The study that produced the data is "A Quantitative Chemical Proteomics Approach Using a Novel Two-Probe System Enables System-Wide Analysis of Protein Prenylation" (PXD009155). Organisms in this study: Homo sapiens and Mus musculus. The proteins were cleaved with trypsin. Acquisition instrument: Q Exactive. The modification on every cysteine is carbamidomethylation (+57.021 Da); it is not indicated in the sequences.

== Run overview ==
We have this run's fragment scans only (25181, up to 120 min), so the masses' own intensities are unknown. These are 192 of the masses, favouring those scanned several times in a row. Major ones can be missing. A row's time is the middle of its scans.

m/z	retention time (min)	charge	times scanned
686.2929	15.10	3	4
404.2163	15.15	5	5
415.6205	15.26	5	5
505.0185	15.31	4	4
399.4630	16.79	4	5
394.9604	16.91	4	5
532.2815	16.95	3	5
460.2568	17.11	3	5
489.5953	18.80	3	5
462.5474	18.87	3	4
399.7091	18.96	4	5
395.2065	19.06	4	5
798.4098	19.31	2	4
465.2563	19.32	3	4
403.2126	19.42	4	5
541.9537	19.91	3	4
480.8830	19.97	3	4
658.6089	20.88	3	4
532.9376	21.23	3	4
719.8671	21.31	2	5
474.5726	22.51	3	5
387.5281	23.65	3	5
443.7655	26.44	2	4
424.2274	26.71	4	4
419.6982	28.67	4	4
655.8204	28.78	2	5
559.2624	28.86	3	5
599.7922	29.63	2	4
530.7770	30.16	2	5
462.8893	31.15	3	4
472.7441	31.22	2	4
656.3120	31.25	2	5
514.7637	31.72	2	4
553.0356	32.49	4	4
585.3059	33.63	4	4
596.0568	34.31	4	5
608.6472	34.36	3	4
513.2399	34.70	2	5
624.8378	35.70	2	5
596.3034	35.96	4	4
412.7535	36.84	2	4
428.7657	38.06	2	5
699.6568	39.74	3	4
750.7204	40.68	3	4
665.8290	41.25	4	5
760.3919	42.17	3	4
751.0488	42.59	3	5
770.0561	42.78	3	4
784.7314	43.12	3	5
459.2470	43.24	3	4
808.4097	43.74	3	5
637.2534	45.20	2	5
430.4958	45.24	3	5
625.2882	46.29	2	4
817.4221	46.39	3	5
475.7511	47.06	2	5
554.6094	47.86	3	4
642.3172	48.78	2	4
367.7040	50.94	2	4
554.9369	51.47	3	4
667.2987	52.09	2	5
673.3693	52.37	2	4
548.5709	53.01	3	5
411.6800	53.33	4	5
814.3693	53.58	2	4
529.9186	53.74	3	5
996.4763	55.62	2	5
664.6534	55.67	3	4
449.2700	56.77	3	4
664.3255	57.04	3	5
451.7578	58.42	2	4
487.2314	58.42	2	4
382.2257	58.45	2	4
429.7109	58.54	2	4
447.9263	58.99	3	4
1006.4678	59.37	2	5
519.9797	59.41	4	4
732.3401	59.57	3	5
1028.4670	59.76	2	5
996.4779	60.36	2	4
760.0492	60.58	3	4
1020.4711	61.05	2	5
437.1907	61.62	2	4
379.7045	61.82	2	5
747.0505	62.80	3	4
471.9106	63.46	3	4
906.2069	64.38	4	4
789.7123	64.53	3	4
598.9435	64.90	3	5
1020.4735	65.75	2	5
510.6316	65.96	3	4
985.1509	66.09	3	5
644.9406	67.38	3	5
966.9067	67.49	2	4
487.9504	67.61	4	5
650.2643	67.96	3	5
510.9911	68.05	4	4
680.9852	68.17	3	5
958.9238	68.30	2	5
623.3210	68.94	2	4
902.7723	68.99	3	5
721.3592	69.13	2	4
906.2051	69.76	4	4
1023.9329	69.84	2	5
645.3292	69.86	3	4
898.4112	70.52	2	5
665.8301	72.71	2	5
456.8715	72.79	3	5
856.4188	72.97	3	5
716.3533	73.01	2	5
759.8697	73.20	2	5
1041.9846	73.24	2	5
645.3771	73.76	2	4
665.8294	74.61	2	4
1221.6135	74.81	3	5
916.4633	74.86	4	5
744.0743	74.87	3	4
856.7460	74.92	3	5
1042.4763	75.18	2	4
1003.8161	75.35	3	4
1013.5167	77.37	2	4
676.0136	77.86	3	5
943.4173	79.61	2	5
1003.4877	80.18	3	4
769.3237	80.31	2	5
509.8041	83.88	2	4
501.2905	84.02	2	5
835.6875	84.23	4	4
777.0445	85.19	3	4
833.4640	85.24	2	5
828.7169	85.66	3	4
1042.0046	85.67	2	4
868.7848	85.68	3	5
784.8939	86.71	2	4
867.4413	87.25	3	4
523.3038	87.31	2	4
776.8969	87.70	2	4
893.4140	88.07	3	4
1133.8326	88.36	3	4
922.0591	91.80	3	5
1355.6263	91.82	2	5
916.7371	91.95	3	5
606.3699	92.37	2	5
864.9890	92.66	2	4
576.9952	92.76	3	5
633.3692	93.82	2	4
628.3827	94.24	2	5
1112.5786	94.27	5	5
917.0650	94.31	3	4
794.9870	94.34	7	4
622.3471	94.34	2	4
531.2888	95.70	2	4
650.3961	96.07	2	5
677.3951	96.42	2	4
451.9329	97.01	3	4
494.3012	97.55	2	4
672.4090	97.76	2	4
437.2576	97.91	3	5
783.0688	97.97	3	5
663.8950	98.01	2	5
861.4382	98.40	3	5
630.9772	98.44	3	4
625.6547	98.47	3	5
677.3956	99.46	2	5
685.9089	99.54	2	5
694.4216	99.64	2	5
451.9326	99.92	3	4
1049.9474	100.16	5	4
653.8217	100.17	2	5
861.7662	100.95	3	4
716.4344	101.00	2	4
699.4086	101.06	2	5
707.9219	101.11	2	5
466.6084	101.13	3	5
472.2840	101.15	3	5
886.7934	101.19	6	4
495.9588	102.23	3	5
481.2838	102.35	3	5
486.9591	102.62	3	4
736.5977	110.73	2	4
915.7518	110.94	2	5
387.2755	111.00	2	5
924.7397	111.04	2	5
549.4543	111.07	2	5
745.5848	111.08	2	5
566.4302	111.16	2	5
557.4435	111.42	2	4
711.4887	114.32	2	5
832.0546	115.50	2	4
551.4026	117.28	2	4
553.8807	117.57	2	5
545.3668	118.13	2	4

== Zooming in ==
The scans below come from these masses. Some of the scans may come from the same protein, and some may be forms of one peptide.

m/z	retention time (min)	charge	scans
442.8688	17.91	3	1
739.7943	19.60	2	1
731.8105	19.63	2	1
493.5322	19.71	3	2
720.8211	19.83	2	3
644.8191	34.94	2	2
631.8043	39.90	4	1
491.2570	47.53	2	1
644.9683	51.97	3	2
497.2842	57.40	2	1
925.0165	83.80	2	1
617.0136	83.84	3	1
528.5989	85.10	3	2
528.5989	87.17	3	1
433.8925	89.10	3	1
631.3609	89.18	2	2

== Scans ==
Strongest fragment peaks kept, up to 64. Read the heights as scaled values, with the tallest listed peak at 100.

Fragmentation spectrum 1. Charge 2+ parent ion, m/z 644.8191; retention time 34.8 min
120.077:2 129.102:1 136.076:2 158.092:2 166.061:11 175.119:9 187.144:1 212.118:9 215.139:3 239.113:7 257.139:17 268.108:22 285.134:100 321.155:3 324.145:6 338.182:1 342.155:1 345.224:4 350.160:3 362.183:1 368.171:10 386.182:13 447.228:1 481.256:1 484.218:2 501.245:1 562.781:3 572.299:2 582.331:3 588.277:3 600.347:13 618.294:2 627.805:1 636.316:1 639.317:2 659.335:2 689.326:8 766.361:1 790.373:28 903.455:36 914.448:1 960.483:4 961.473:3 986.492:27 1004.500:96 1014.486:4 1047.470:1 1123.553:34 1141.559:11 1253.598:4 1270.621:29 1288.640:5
Matched peaks:
  175.119 y1 +R
  338.182 y2 +Y
  501.245 y3 +Y
  588.277 y4 +S
  689.326 y5 +T
  790.373 y6 +T
  903.455 y7 +I
  1004.500 y8 +T
  1141.559 y9 +H
  285.134 b2 +FH
  386.182 b3 +T
  158.092 y1-NH3
  321.155 y2-NH3
  484.218 y3-NH3
  986.492 y8-H2O
  1123.553 y9-H2O
  368.171 b3-H2O
  481.256 b4-H2O
  257.139 a2
  1288.640 prec
  187.144 internal TI-CO
  215.139 internal TI
  239.113 internal HT
  136.076 immonium Y
Peptide call: FHTITTSYYR
Estimated confidence: secure, 99%
From: Ras-related protein Rab-10 (RAB10, P61026)

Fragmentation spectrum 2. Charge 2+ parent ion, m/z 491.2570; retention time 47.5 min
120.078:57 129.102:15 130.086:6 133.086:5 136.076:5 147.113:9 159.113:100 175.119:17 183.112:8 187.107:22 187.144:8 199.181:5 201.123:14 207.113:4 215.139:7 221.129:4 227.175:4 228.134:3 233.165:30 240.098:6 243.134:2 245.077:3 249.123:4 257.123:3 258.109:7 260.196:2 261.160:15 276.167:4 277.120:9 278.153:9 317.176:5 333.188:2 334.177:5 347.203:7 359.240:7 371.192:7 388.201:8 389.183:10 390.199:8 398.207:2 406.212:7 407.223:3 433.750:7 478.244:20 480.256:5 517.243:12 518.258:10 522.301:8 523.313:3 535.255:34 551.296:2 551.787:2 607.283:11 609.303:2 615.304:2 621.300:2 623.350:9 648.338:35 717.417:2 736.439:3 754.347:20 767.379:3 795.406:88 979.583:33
Matched peaks:
  147.113 y1 +K
  278.153 y2 +M
  406.212 y3 +Q
  535.255 y4 +E
  648.338 y5 +L
  795.406 y6 +F
  398.207 y6 2+
  187.107 b2 +SV
  334.177 b3 +F
  129.102 y1-H2O
  130.086 y1-NH3
  388.201 y3-H2O
  389.183 y3-NH3
  517.243 y4-H2O
  159.113 a2
  215.139 internal LE-CO
  233.165 internal FL-CO
  240.098 internal EQ-H2O
  243.134 internal LE
  258.109 internal EQ
  261.160 internal FL
  371.192 internal LEQ
  390.199 internal FLE
  518.258 internal FLEQ
Peptide call: SVFLEQMK
Estimated confidence: secure, 99%
From: eIF5-mimic protein 2 (BZW1, Q7L1Q6)
Probably co-isolated: KFMADCPHTIGVEFGTR/4 at m/z 492.24, with y1 175.119, y2 276.167, y3 333.188, b4 478.244, y4 480.256, y5 609.303

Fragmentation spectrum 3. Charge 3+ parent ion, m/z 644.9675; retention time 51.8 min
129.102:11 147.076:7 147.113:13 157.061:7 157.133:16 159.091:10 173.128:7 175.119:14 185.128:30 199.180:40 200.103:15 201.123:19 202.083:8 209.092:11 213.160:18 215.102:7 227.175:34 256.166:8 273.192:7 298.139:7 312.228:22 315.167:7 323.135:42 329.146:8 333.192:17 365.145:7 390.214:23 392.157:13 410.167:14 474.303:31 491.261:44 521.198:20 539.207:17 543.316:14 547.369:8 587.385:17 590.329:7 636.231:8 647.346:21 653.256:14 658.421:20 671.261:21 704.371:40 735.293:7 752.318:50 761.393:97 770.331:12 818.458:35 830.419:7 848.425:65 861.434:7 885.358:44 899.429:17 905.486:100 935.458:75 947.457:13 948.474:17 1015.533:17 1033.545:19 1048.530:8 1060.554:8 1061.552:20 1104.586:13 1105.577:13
Matched peaks:
  147.113 y1 +K
  333.192 y2 +W
  390.214 y3 +G
  491.261 y4 +T
  590.329 y5 +V
  647.346 y6 +G
  704.371 y7 +G
  761.393 y8 +G
  848.425 y9 +S
  935.458 y10 +S
  671.261 b6
  770.331 b7 +V
  885.358 b8 +D
  129.102 y1-H2O
  830.419 y9-H2O
  209.092 b2-H2O
  323.135 b3-H2O
  410.167 b4-H2O
  539.207 b5-H2O
  653.256 b6-H2O
  752.318 b7-H2O
  173.128 internal IS-CO
  201.123 internal IS
  202.083 internal NS
  215.102 internal VD
  315.167 internal GGVT
  329.146 internal NVD
  159.091 immonium W
Peptide call: EPNSENVDISSGGGVTGWK
Estimated confidence: secure, 99%
From: Ras-related protein Rab-10 (RAB10, P61026)

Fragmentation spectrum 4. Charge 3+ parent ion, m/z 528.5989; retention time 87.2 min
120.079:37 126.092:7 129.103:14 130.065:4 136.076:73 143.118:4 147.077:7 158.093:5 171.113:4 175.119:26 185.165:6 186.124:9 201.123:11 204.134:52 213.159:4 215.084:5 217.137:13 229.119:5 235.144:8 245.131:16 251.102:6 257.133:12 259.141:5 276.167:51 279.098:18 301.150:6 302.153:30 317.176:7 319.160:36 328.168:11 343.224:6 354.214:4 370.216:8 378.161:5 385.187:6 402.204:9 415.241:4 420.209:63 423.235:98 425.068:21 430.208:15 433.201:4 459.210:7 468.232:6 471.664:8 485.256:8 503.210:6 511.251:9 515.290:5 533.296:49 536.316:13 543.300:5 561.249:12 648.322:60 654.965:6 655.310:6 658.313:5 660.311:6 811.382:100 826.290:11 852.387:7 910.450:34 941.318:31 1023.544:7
Matched peaks:
  204.134 y2 +GK
  319.160 y3 +N(+0.98)
  420.209 y4 +T
  533.296 y5 +I
  648.322 y6 +D
  811.382 y7 +Y
  910.450 y8 +V
  1023.544 y9 +L
  430.208 b5
  561.249 b6 +M
  129.103 y1-H2O
  186.124 y2-H2O
  301.150 y3-H2O
  402.204 y4-H2O
  515.290 y5-H2O
  143.118 internal GI-CO
  171.113 internal GI
  185.165 internal LV-CO
  201.123 internal DI-CO
  213.159 internal LV
  217.137 internal IM-CO
  229.119 internal DI
  245.131 internal IM
  251.102 internal YD-CO
  279.098 internal YD
  302.153 internal MGI
  415.241 internal GIML
  136.076 immonium Y
Peptide call: GAMGIMLVYDITN(+0.98)GK
Estimated confidence: secure, 99%
From: Ras-related protein Rab-10 (RAB10, P61026)

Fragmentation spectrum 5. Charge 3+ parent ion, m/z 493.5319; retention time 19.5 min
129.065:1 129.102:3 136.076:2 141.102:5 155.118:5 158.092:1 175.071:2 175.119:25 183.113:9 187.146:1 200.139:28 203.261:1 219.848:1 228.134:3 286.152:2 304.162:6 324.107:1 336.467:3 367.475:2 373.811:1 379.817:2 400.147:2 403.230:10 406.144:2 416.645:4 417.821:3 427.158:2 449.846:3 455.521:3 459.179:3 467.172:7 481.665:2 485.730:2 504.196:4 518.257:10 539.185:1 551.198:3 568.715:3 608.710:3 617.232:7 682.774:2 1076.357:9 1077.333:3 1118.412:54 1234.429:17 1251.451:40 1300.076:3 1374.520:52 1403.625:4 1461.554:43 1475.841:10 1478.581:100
Matched peaks:
  175.119 y1 +R
  304.162 y2 +E
  403.230 y3 +V
  518.257 y4 +D
  400.147 y6 2+ +NE(+37.95)
  504.196 y8 2+ +HA
  568.715 y9 2+ +E
  1251.451 y10 +D
  417.821 y10 3+
  682.774 y11 2+ +I
  455.521 y11 3+
  228.134 b2 +NI
  1076.357 b9
  158.092 y1-NH3
  286.152 y2-H2O
  427.158 y7-NH3 2+
  1118.412 y9-H2O
  1234.429 y10-NH3
  617.232 y10-H2O 2+
  200.139 a2
  1478.581 prec
Peptide call: NIDEHANEDVER and a calcium ion in place of two protons (+37.947 Da), position not fixed by the fragments
Estimated confidence: probable, 90%
From: Ras-related protein Rab-10 (RAB10, P61026)

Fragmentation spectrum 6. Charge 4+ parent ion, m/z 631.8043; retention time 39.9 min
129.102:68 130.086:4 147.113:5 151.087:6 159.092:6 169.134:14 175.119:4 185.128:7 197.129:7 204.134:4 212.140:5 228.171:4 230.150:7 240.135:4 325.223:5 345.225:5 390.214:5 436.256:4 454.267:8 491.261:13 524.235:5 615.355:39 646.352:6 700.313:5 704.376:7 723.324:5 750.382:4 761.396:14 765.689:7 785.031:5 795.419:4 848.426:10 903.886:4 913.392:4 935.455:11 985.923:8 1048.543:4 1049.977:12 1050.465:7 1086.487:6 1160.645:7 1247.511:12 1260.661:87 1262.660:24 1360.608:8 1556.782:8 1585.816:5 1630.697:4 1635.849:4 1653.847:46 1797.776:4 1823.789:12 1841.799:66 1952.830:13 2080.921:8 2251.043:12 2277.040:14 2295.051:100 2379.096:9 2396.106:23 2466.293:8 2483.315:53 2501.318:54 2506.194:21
Against scan 3, the neutral mass is about 591.31 Da heavier. Recurring here: that scan's y1, y3, y4, y7, y8, y9 and y10.
Matched peaks:
  147.113 y1 +K
  390.214 y3 +GW
  491.261 y4 +T
  704.376 y7 +GGV
  761.396 y8 +G
  848.426 y9 +S
  935.455 y10 +S
  1048.543 y11 +I
  1630.697 y16
  1841.799 y18 +PN
  985.923 y19 2+ +E
  1049.977 y20 2+ +K
  700.313 y20 3+
  2295.051 y22 +PV
  765.689 y22 3+
  2396.106 y23 +T
  230.150 b2 +KT
  129.102 y1-H2O
  130.086 y1-NH3
  1823.789 y18-H2O
  1952.830 y19-H2O
  2080.921 y20-H2O
  2277.040 y22-H2O
  2379.096 y23-NH3
  212.140 b2-H2O
  169.134 internal PV-CO
  197.129 internal PV
  228.171 internal VK
  325.223 internal PVK
  454.267 internal PVKE
  159.092 immonium W
Peptide call: KTPVKEPNSENVDISSGGGVTGWK and a calcium ion in place of two protons (+37.947 Da), position not fixed by the fragments
Estimated confidence: probable, 90%
From: Ras-related protein Rab-10 (RAB10, P61026)

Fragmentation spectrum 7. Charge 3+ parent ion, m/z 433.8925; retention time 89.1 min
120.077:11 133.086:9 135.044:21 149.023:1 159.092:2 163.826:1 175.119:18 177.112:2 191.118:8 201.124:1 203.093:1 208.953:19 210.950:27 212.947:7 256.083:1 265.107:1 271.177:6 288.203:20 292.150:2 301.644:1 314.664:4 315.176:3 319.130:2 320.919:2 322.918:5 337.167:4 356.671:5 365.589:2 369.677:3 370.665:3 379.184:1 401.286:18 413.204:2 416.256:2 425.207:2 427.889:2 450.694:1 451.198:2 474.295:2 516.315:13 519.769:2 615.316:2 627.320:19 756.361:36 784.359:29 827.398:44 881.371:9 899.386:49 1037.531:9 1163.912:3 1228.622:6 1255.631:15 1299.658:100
Matched peaks:
  175.119 y1 +R
  288.203 y2 +L
  401.286 y3 +I
  516.315 y4 +D
  1228.622 y10
  784.359 b7
  899.386 b8 +D
  271.177 y2-NH3
  425.207 y7-H2O 2+
  881.371 b8-H2O
  191.118 a2
  756.361 a7
  427.889 prec-H2O 3+
  1299.658 prec
Peptide call: AFLTLAEDILR + a calcium ion in place of two protons (+37.947 Da) (site open)
Estimated confidence: probable, 90%
From: Ras-related protein Rab-10 (RAB10, P61026)

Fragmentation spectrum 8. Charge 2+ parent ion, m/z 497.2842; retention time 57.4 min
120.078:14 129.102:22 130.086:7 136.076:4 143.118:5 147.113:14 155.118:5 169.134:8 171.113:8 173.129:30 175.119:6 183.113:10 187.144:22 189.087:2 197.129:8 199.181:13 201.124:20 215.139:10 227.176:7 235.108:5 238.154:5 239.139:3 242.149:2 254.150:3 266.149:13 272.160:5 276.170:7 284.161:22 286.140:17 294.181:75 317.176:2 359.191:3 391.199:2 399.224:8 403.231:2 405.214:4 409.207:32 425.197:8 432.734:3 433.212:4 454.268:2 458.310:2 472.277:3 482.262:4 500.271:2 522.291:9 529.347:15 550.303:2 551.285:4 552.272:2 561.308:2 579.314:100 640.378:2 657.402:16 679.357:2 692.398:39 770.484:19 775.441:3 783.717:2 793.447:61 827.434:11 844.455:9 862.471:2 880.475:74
Matched peaks:
  147.113 y1 +K
  294.181 y2 +F
  409.207 y3 +D
  522.291 y4 +I
  579.314 y5 +G
  692.398 y6 +I
  793.447 y7 +T
  880.475 y8 +S
  201.124 b2 +IS
  472.277 b5 +TIG
  129.102 y1-H2O
  130.086 y1-NH3
  276.170 y2-H2O
  391.199 y3-H2O
  561.308 y5-H2O
  775.441 y7-H2O
  862.471 y8-H2O
  183.113 b2-H2O
  284.161 b3-H2O
  454.268 b5-H2O
  173.129 a2
  143.118 internal IG-CO
  171.113 internal IG
  187.144 internal TI-CO
  189.087 internal ST
  197.129 internal TI-H2O
  215.139 internal TI
  254.150 internal TIG-H2O
  272.160 internal TIG
  286.140 internal GID
  359.191 internal STIG
  399.224 internal IGID
  433.212 internal GIDF
Peptide call: ISTIGIDFK
Estimated confidence: secure, 99%
From: Ras-related protein Rab-10 (RAB10, P61026) (or a close relative)

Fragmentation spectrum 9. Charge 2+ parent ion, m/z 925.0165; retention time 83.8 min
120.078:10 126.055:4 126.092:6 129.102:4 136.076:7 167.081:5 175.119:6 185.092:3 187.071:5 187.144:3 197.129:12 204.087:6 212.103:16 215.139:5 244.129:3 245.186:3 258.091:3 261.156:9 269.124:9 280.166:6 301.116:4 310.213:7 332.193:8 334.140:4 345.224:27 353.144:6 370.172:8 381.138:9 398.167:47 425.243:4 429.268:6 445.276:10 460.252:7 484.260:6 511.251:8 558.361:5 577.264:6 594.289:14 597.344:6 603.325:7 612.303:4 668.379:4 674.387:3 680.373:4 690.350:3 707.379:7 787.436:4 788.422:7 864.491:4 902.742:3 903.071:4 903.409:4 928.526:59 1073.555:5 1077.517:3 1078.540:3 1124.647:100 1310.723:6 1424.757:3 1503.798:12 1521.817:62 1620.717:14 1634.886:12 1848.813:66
Matched peaks:
  261.156 y2 +NK
  332.193 y3 +A
  445.276 y4 +L
  558.361 y5 +L
  928.526 y8 +PCL
  1124.647 y10 +PV
  1310.723 y12 +GE
  1424.757 y13 +N
  1521.817 y14 +P
  1634.886 y15 +L
  215.139 b2 +LT
  129.102 y1-H2O
  244.129 y2-NH3
  1503.798 y14-H2O
  197.129 b2-H2O
  310.213 b3-H2O
  707.379 b7-H2O
  187.144 a2
  187.071 internal GE
  212.103 internal PN
  258.091 internal PC
  269.124 internal PNG
  301.116 internal NGE
  398.167 internal PNGE
  484.260 internal PCLL
  594.289 internal PNGEPV
  597.344 internal PCLLL
  668.379 internal PCLLLA
Peptide call: LTLPNGEPVPCLLLANK
Estimated confidence: secure, 99%
From: Ras-related protein Rab-7L1 (RAB29, O14966)

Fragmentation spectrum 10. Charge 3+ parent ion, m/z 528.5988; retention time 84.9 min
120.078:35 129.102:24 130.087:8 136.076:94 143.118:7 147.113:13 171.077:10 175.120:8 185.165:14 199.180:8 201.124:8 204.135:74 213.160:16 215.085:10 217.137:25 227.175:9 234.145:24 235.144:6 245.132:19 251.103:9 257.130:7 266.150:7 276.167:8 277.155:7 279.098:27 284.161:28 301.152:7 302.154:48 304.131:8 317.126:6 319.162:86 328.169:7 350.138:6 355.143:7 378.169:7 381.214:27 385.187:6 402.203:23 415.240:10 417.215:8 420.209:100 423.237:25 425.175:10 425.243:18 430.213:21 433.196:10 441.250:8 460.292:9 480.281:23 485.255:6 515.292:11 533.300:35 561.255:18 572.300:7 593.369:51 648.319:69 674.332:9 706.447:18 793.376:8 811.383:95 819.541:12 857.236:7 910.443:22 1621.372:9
The same precursor as scan 4, but 2 min earlier. Recurring here: scan 4's b6, y2, y3, y4, y5, y6, y7 and y8.
Matched peaks:
  147.113 y1 +K
  204.135 y2 +G
  319.162 y3 +N(+0.98)
  420.209 y4 +T
  533.300 y5 +I
  648.319 y6 +D
  811.383 y7 +Y
  910.443 y8 +V
  317.126 b4
  430.213 b5 +I
  561.255 b6 +M
  674.332 b7 +L
  129.102 y1-H2O
  130.087 y1-NH3
  301.152 y3-H2O
  402.203 y4-H2O
  793.376 y7-H2O
  185.165 internal LV-CO
  213.160 internal LV
  217.137 internal IM-CO
  245.132 internal IM
  251.103 internal YD-CO
  279.098 internal YD
  302.154 internal MGI
  378.169 internal VYD
  415.240 internal GIML
  433.196 internal MGIM
  136.076 immonium Y
Peptide call: GAMGIMLVYDITN(+0.98)GK
Estimated confidence: secure, 99%
From: Ras-related protein Rab-10 (RAB10, P61026)

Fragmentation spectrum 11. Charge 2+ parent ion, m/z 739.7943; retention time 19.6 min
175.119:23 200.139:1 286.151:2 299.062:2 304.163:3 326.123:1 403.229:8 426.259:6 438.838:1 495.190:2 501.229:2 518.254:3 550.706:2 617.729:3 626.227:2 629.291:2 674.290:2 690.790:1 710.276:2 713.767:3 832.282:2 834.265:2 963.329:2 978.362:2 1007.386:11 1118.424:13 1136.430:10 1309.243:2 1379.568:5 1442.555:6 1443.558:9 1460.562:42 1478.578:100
Same neutral mass as scan 5, in a different charge state and at about the same time. Recurring here: scan 5's y1, y2, y3 and y4.
Matched peaks:
  175.119 y1 +R
  304.163 y2 +E
  403.229 y3 +V
  518.254 y4 +D
  1007.386 y8
  1136.430 y9 +E
  626.227 y10 2+ +D
  286.151 y2-H2O
  501.229 y4-NH3
  495.190 y8-H2O 2+
  1118.424 y9-H2O
  200.139 a2
  1478.578 prec
Peptide call: NIDEHANEDVER plus a calcium ion in place of two protons (+37.947 Da), site not determined
Estimated confidence: probable, 90%
From: Ras-related protein Rab-10 (RAB10, P61026)

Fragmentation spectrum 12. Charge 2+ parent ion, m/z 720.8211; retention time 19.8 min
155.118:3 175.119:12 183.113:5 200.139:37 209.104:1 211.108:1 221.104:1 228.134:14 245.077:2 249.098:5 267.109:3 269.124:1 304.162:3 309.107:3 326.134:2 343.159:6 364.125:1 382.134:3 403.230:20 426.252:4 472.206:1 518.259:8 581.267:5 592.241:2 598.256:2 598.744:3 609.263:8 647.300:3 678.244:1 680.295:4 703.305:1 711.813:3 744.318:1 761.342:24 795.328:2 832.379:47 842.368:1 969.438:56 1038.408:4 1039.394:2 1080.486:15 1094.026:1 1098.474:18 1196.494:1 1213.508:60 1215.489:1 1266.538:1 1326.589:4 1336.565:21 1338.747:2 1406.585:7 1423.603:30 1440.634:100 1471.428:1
Relative to scan 5, the neutral mass is about 37.95 Da lighter. The peaks in common include scan 5's b2, y1, y2, y3 and y4. Shifted by that mass: that scan's b9 to 1038.408, y10 to 1213.508.
Matched peaks:
  175.119 y1 +R
  304.162 y2 +E
  403.230 y3 +V
  518.259 y4 +D
  647.300 y5 +E
  761.342 y6 +N
  832.379 y7 +A
  969.438 y8 +H
  1098.474 y9 +E
  1213.508 y10 +D
  1326.589 y11 +I
  228.134 b2 +NI
  343.159 b3 +D
  472.206 b4 +E
  609.263 b5 +H
  680.295 b6 +A
  1038.408 b9 +NED
  744.318 y6-NH3
  598.256 y10-H2O 2+
  598.744 y10-NH3 2+
  211.108 b2-NH3
  326.134 b3-NH3
  592.241 b5-NH3
  200.139 a2
  581.267 a5
  711.813 prec-H2O 2+
  1440.634 prec
  209.104 internal HA
  245.077 internal DE
  249.098 internal EH-H2O
  267.109 internal EH
  364.125 internal DEH-H2O
  382.134 internal DEH
Peptide call: NIDEHANEDVER
Estimated confidence: secure, 99%
From: Ras-related protein Rab-10 (RAB10, P61026)

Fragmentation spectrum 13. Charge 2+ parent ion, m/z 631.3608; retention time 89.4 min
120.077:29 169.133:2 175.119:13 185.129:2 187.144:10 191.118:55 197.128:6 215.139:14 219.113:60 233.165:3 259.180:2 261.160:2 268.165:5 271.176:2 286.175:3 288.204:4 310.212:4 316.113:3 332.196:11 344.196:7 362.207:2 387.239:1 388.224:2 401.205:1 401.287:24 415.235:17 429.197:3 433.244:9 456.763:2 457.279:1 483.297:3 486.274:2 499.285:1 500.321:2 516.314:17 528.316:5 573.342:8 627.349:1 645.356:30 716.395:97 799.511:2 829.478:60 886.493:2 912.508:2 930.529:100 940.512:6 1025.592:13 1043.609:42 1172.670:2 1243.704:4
Relative to scan 7, the neutral mass is about 37.95 Da lighter. Recurring here: scan 7's y1, y2, y3 and y4.
Matched peaks:
  175.119 y1 +R
  288.204 y2 +L
  401.287 y3 +I
  516.314 y4 +D
  645.356 y5 +E
  716.395 y6 +A
  829.478 y7 +L
  930.529 y8 +T
  1043.609 y9 +L
  219.113 b2 +AF
  332.196 b3 +L
  433.244 b4 +T
  271.176 y2-NH3
  499.285 y4-NH3
  627.349 y5-H2O
  912.508 y8-H2O
  456.763 y8-H2O 2+
  1025.592 y9-H2O
  1172.670 y10-H2O
  528.316 b5-H2O
  191.118 a2
  185.129 internal LA
  187.144 internal LT-CO
  197.128 internal LT-H2O
  215.139 internal LT
  233.165 internal FL-CO
  261.160 internal FL
  268.165 internal TLA-H2O
  286.175 internal TLA
  316.113 internal AED
  344.196 internal FLT-H2O
  362.207 internal FLT
  429.197 internal LAED
Peptide call: AFLTLAEDILR
Estimated confidence: secure, 99%
From: Ras-related protein Rab-10 (RAB10, P61026)

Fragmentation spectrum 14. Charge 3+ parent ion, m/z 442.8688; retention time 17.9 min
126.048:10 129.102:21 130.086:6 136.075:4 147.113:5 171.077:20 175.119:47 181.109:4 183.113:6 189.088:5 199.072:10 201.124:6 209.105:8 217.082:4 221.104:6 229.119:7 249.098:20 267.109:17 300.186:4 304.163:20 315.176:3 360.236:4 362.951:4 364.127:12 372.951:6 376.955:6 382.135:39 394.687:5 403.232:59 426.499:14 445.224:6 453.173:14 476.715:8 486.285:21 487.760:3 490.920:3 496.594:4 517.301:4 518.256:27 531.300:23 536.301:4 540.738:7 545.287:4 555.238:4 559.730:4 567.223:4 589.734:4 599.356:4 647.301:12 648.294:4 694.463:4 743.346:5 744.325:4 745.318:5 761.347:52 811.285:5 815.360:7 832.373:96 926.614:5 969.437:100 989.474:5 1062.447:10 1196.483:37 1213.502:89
Compared with scan 12, the neutral mass is about 114.04 Da lighter. Recurring here: scan 12's y2, y3, y4, y5, y6, y7, y8 and y10. Shifted by that mass: scan 12's b3 to 229.119 (b2 here).
Matched peaks:
  175.119 y1 +R
  304.163 y2 +E
  403.232 y3 +V
  518.256 y4 +D
  647.301 y5 +E
  761.347 y6 +N
  832.373 y7 +A
  969.437 y8 +H
  1213.502 y10 +DE
  229.119 b2 +ID
  743.346 y6-H2O
  744.325 y6-NH3
  815.360 y7-NH3
  476.715 y8-NH3 2+
  540.738 y9-H2O 2+
  1196.483 y10-NH3
  201.124 a2
  181.109 internal HA-CO
  209.105 internal HA
  249.098 internal EH-H2O
  267.109 internal EH
  364.127 internal DEH-H2O
  382.135 internal DEH
  453.173 internal DEHA
Peptide call: IDEHANEDVER
Estimated confidence: secure, 99%
From: Ras-related protein Rab-10 (RAB10, P61026)

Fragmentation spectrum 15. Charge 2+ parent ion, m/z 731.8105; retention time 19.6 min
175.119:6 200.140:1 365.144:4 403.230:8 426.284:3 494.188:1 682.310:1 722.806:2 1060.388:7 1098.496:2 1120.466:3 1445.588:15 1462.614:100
Matched peaks:
  175.119 y1 +R
  403.230 y3 +VE
  1098.496 y9
  365.144 b3 +NID(+21.98)
  494.188 b4 +E
  1060.388 b9
  200.140 a2
  722.806 prec-H2O 2+
  1462.614 prec
Peptide call: NIDEHANEDVER, carrying a sodium ion in place of a proton (+21.982 Da) at an undetermined site
Estimated confidence: uncertain, 40%
From: Ras-related protein Rab-10 (RAB10, P61026), if the peptide is right

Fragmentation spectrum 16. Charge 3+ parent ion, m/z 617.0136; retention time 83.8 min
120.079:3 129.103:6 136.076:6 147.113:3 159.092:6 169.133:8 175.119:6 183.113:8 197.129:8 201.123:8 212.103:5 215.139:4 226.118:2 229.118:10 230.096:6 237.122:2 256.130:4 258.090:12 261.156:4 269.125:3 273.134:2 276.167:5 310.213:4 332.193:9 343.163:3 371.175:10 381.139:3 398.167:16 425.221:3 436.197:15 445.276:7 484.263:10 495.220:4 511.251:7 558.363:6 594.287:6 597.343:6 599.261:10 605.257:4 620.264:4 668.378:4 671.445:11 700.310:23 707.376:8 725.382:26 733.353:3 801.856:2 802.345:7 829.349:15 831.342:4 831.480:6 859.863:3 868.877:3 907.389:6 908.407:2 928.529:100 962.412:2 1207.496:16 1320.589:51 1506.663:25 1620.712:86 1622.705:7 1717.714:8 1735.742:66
The same neutral mass as scan 9, in a different charge state and at about the same time. The peaks in common include that scan's b2, y2, y3, y4, y5 and y8.
Matched peaks:
  147.113 y1 +K
  261.156 y2 +N
  332.193 y3 +A
  445.276 y4 +L
  558.363 y5 +L
  671.445 y6 +L
  831.480 y7 +C
  928.529 y8 +P
  215.139 b2 +LT
  725.382 b7
  129.103 y1-H2O
  197.129 b2-H2O
  310.213 b3-H2O
  707.376 b7-H2O
  269.125 internal PNG
  371.175 internal PCL
  398.167 internal PNGE
  484.263 internal PCLL
  495.220 internal PNGEP
  594.287 internal PNGEPV
  597.343 internal PCLLL
  668.378 internal PCLLLA
Peptide call: LTLPNGEPVPCLLLANK
Estimated confidence: secure, 99%
From: Ras-related protein Rab-7L1 (RAB29, O14966)

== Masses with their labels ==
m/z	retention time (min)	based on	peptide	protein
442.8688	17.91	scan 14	IDEHANEDVER	RAB10
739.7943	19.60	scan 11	NIDEHANEDVER plus a calcium ion in place of two protons (+37.947 Da), site not determined	RAB10
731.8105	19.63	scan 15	NIDEHANEDVER with a sodium ion in place of a proton (+21.982 Da); the site is not settled (only a guess)	RAB10, if the peptide is right
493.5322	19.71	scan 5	NIDEHANEDVER and a calcium ion in place of two protons (+37.947 Da), position not fixed by the fragments	RAB10
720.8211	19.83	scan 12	NIDEHANEDVER	RAB10
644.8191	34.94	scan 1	FHTITTSYYR	RAB10
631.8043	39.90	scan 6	KTPVKEPNSENVDISSGGGVTGWK with a calcium ion in place of two protons (+37.947 Da) (unlocalised)	RAB10
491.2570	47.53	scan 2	SVFLEQMK	BZW1
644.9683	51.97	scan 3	EPNSENVDISSGGGVTGWK	RAB10
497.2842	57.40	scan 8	ISTIGIDFK	RAB10 (or a close relative)
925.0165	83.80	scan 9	LTLPNGEPVPCLLLANK	RAB29
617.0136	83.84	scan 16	LTLPNGEPVPCLLLANK	RAB29
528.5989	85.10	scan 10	GAMGIMLVYDITN(+0.98)GK	RAB10
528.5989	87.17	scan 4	GAMGIMLVYDITN(+0.98)GK	RAB10
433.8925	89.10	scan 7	AFLTLAEDILR with a calcium ion in place of two protons (+37.947 Da) (unlocalised)	RAB10
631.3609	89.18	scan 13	AFLTLAEDILR	RAB10

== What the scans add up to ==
- Scans 1, 3, 4, 5, 6, 7, 8, 10, 11, 12, 13 and 14: 8 peptides of Ras-related protein Rab-10 (RAB10, P61026). These scans cover residues 39-47, 71-95, 106-117 and 162-196 of its 200 residues. 1 of the peptides could also come from a close relative. Scan 15 may belong here too.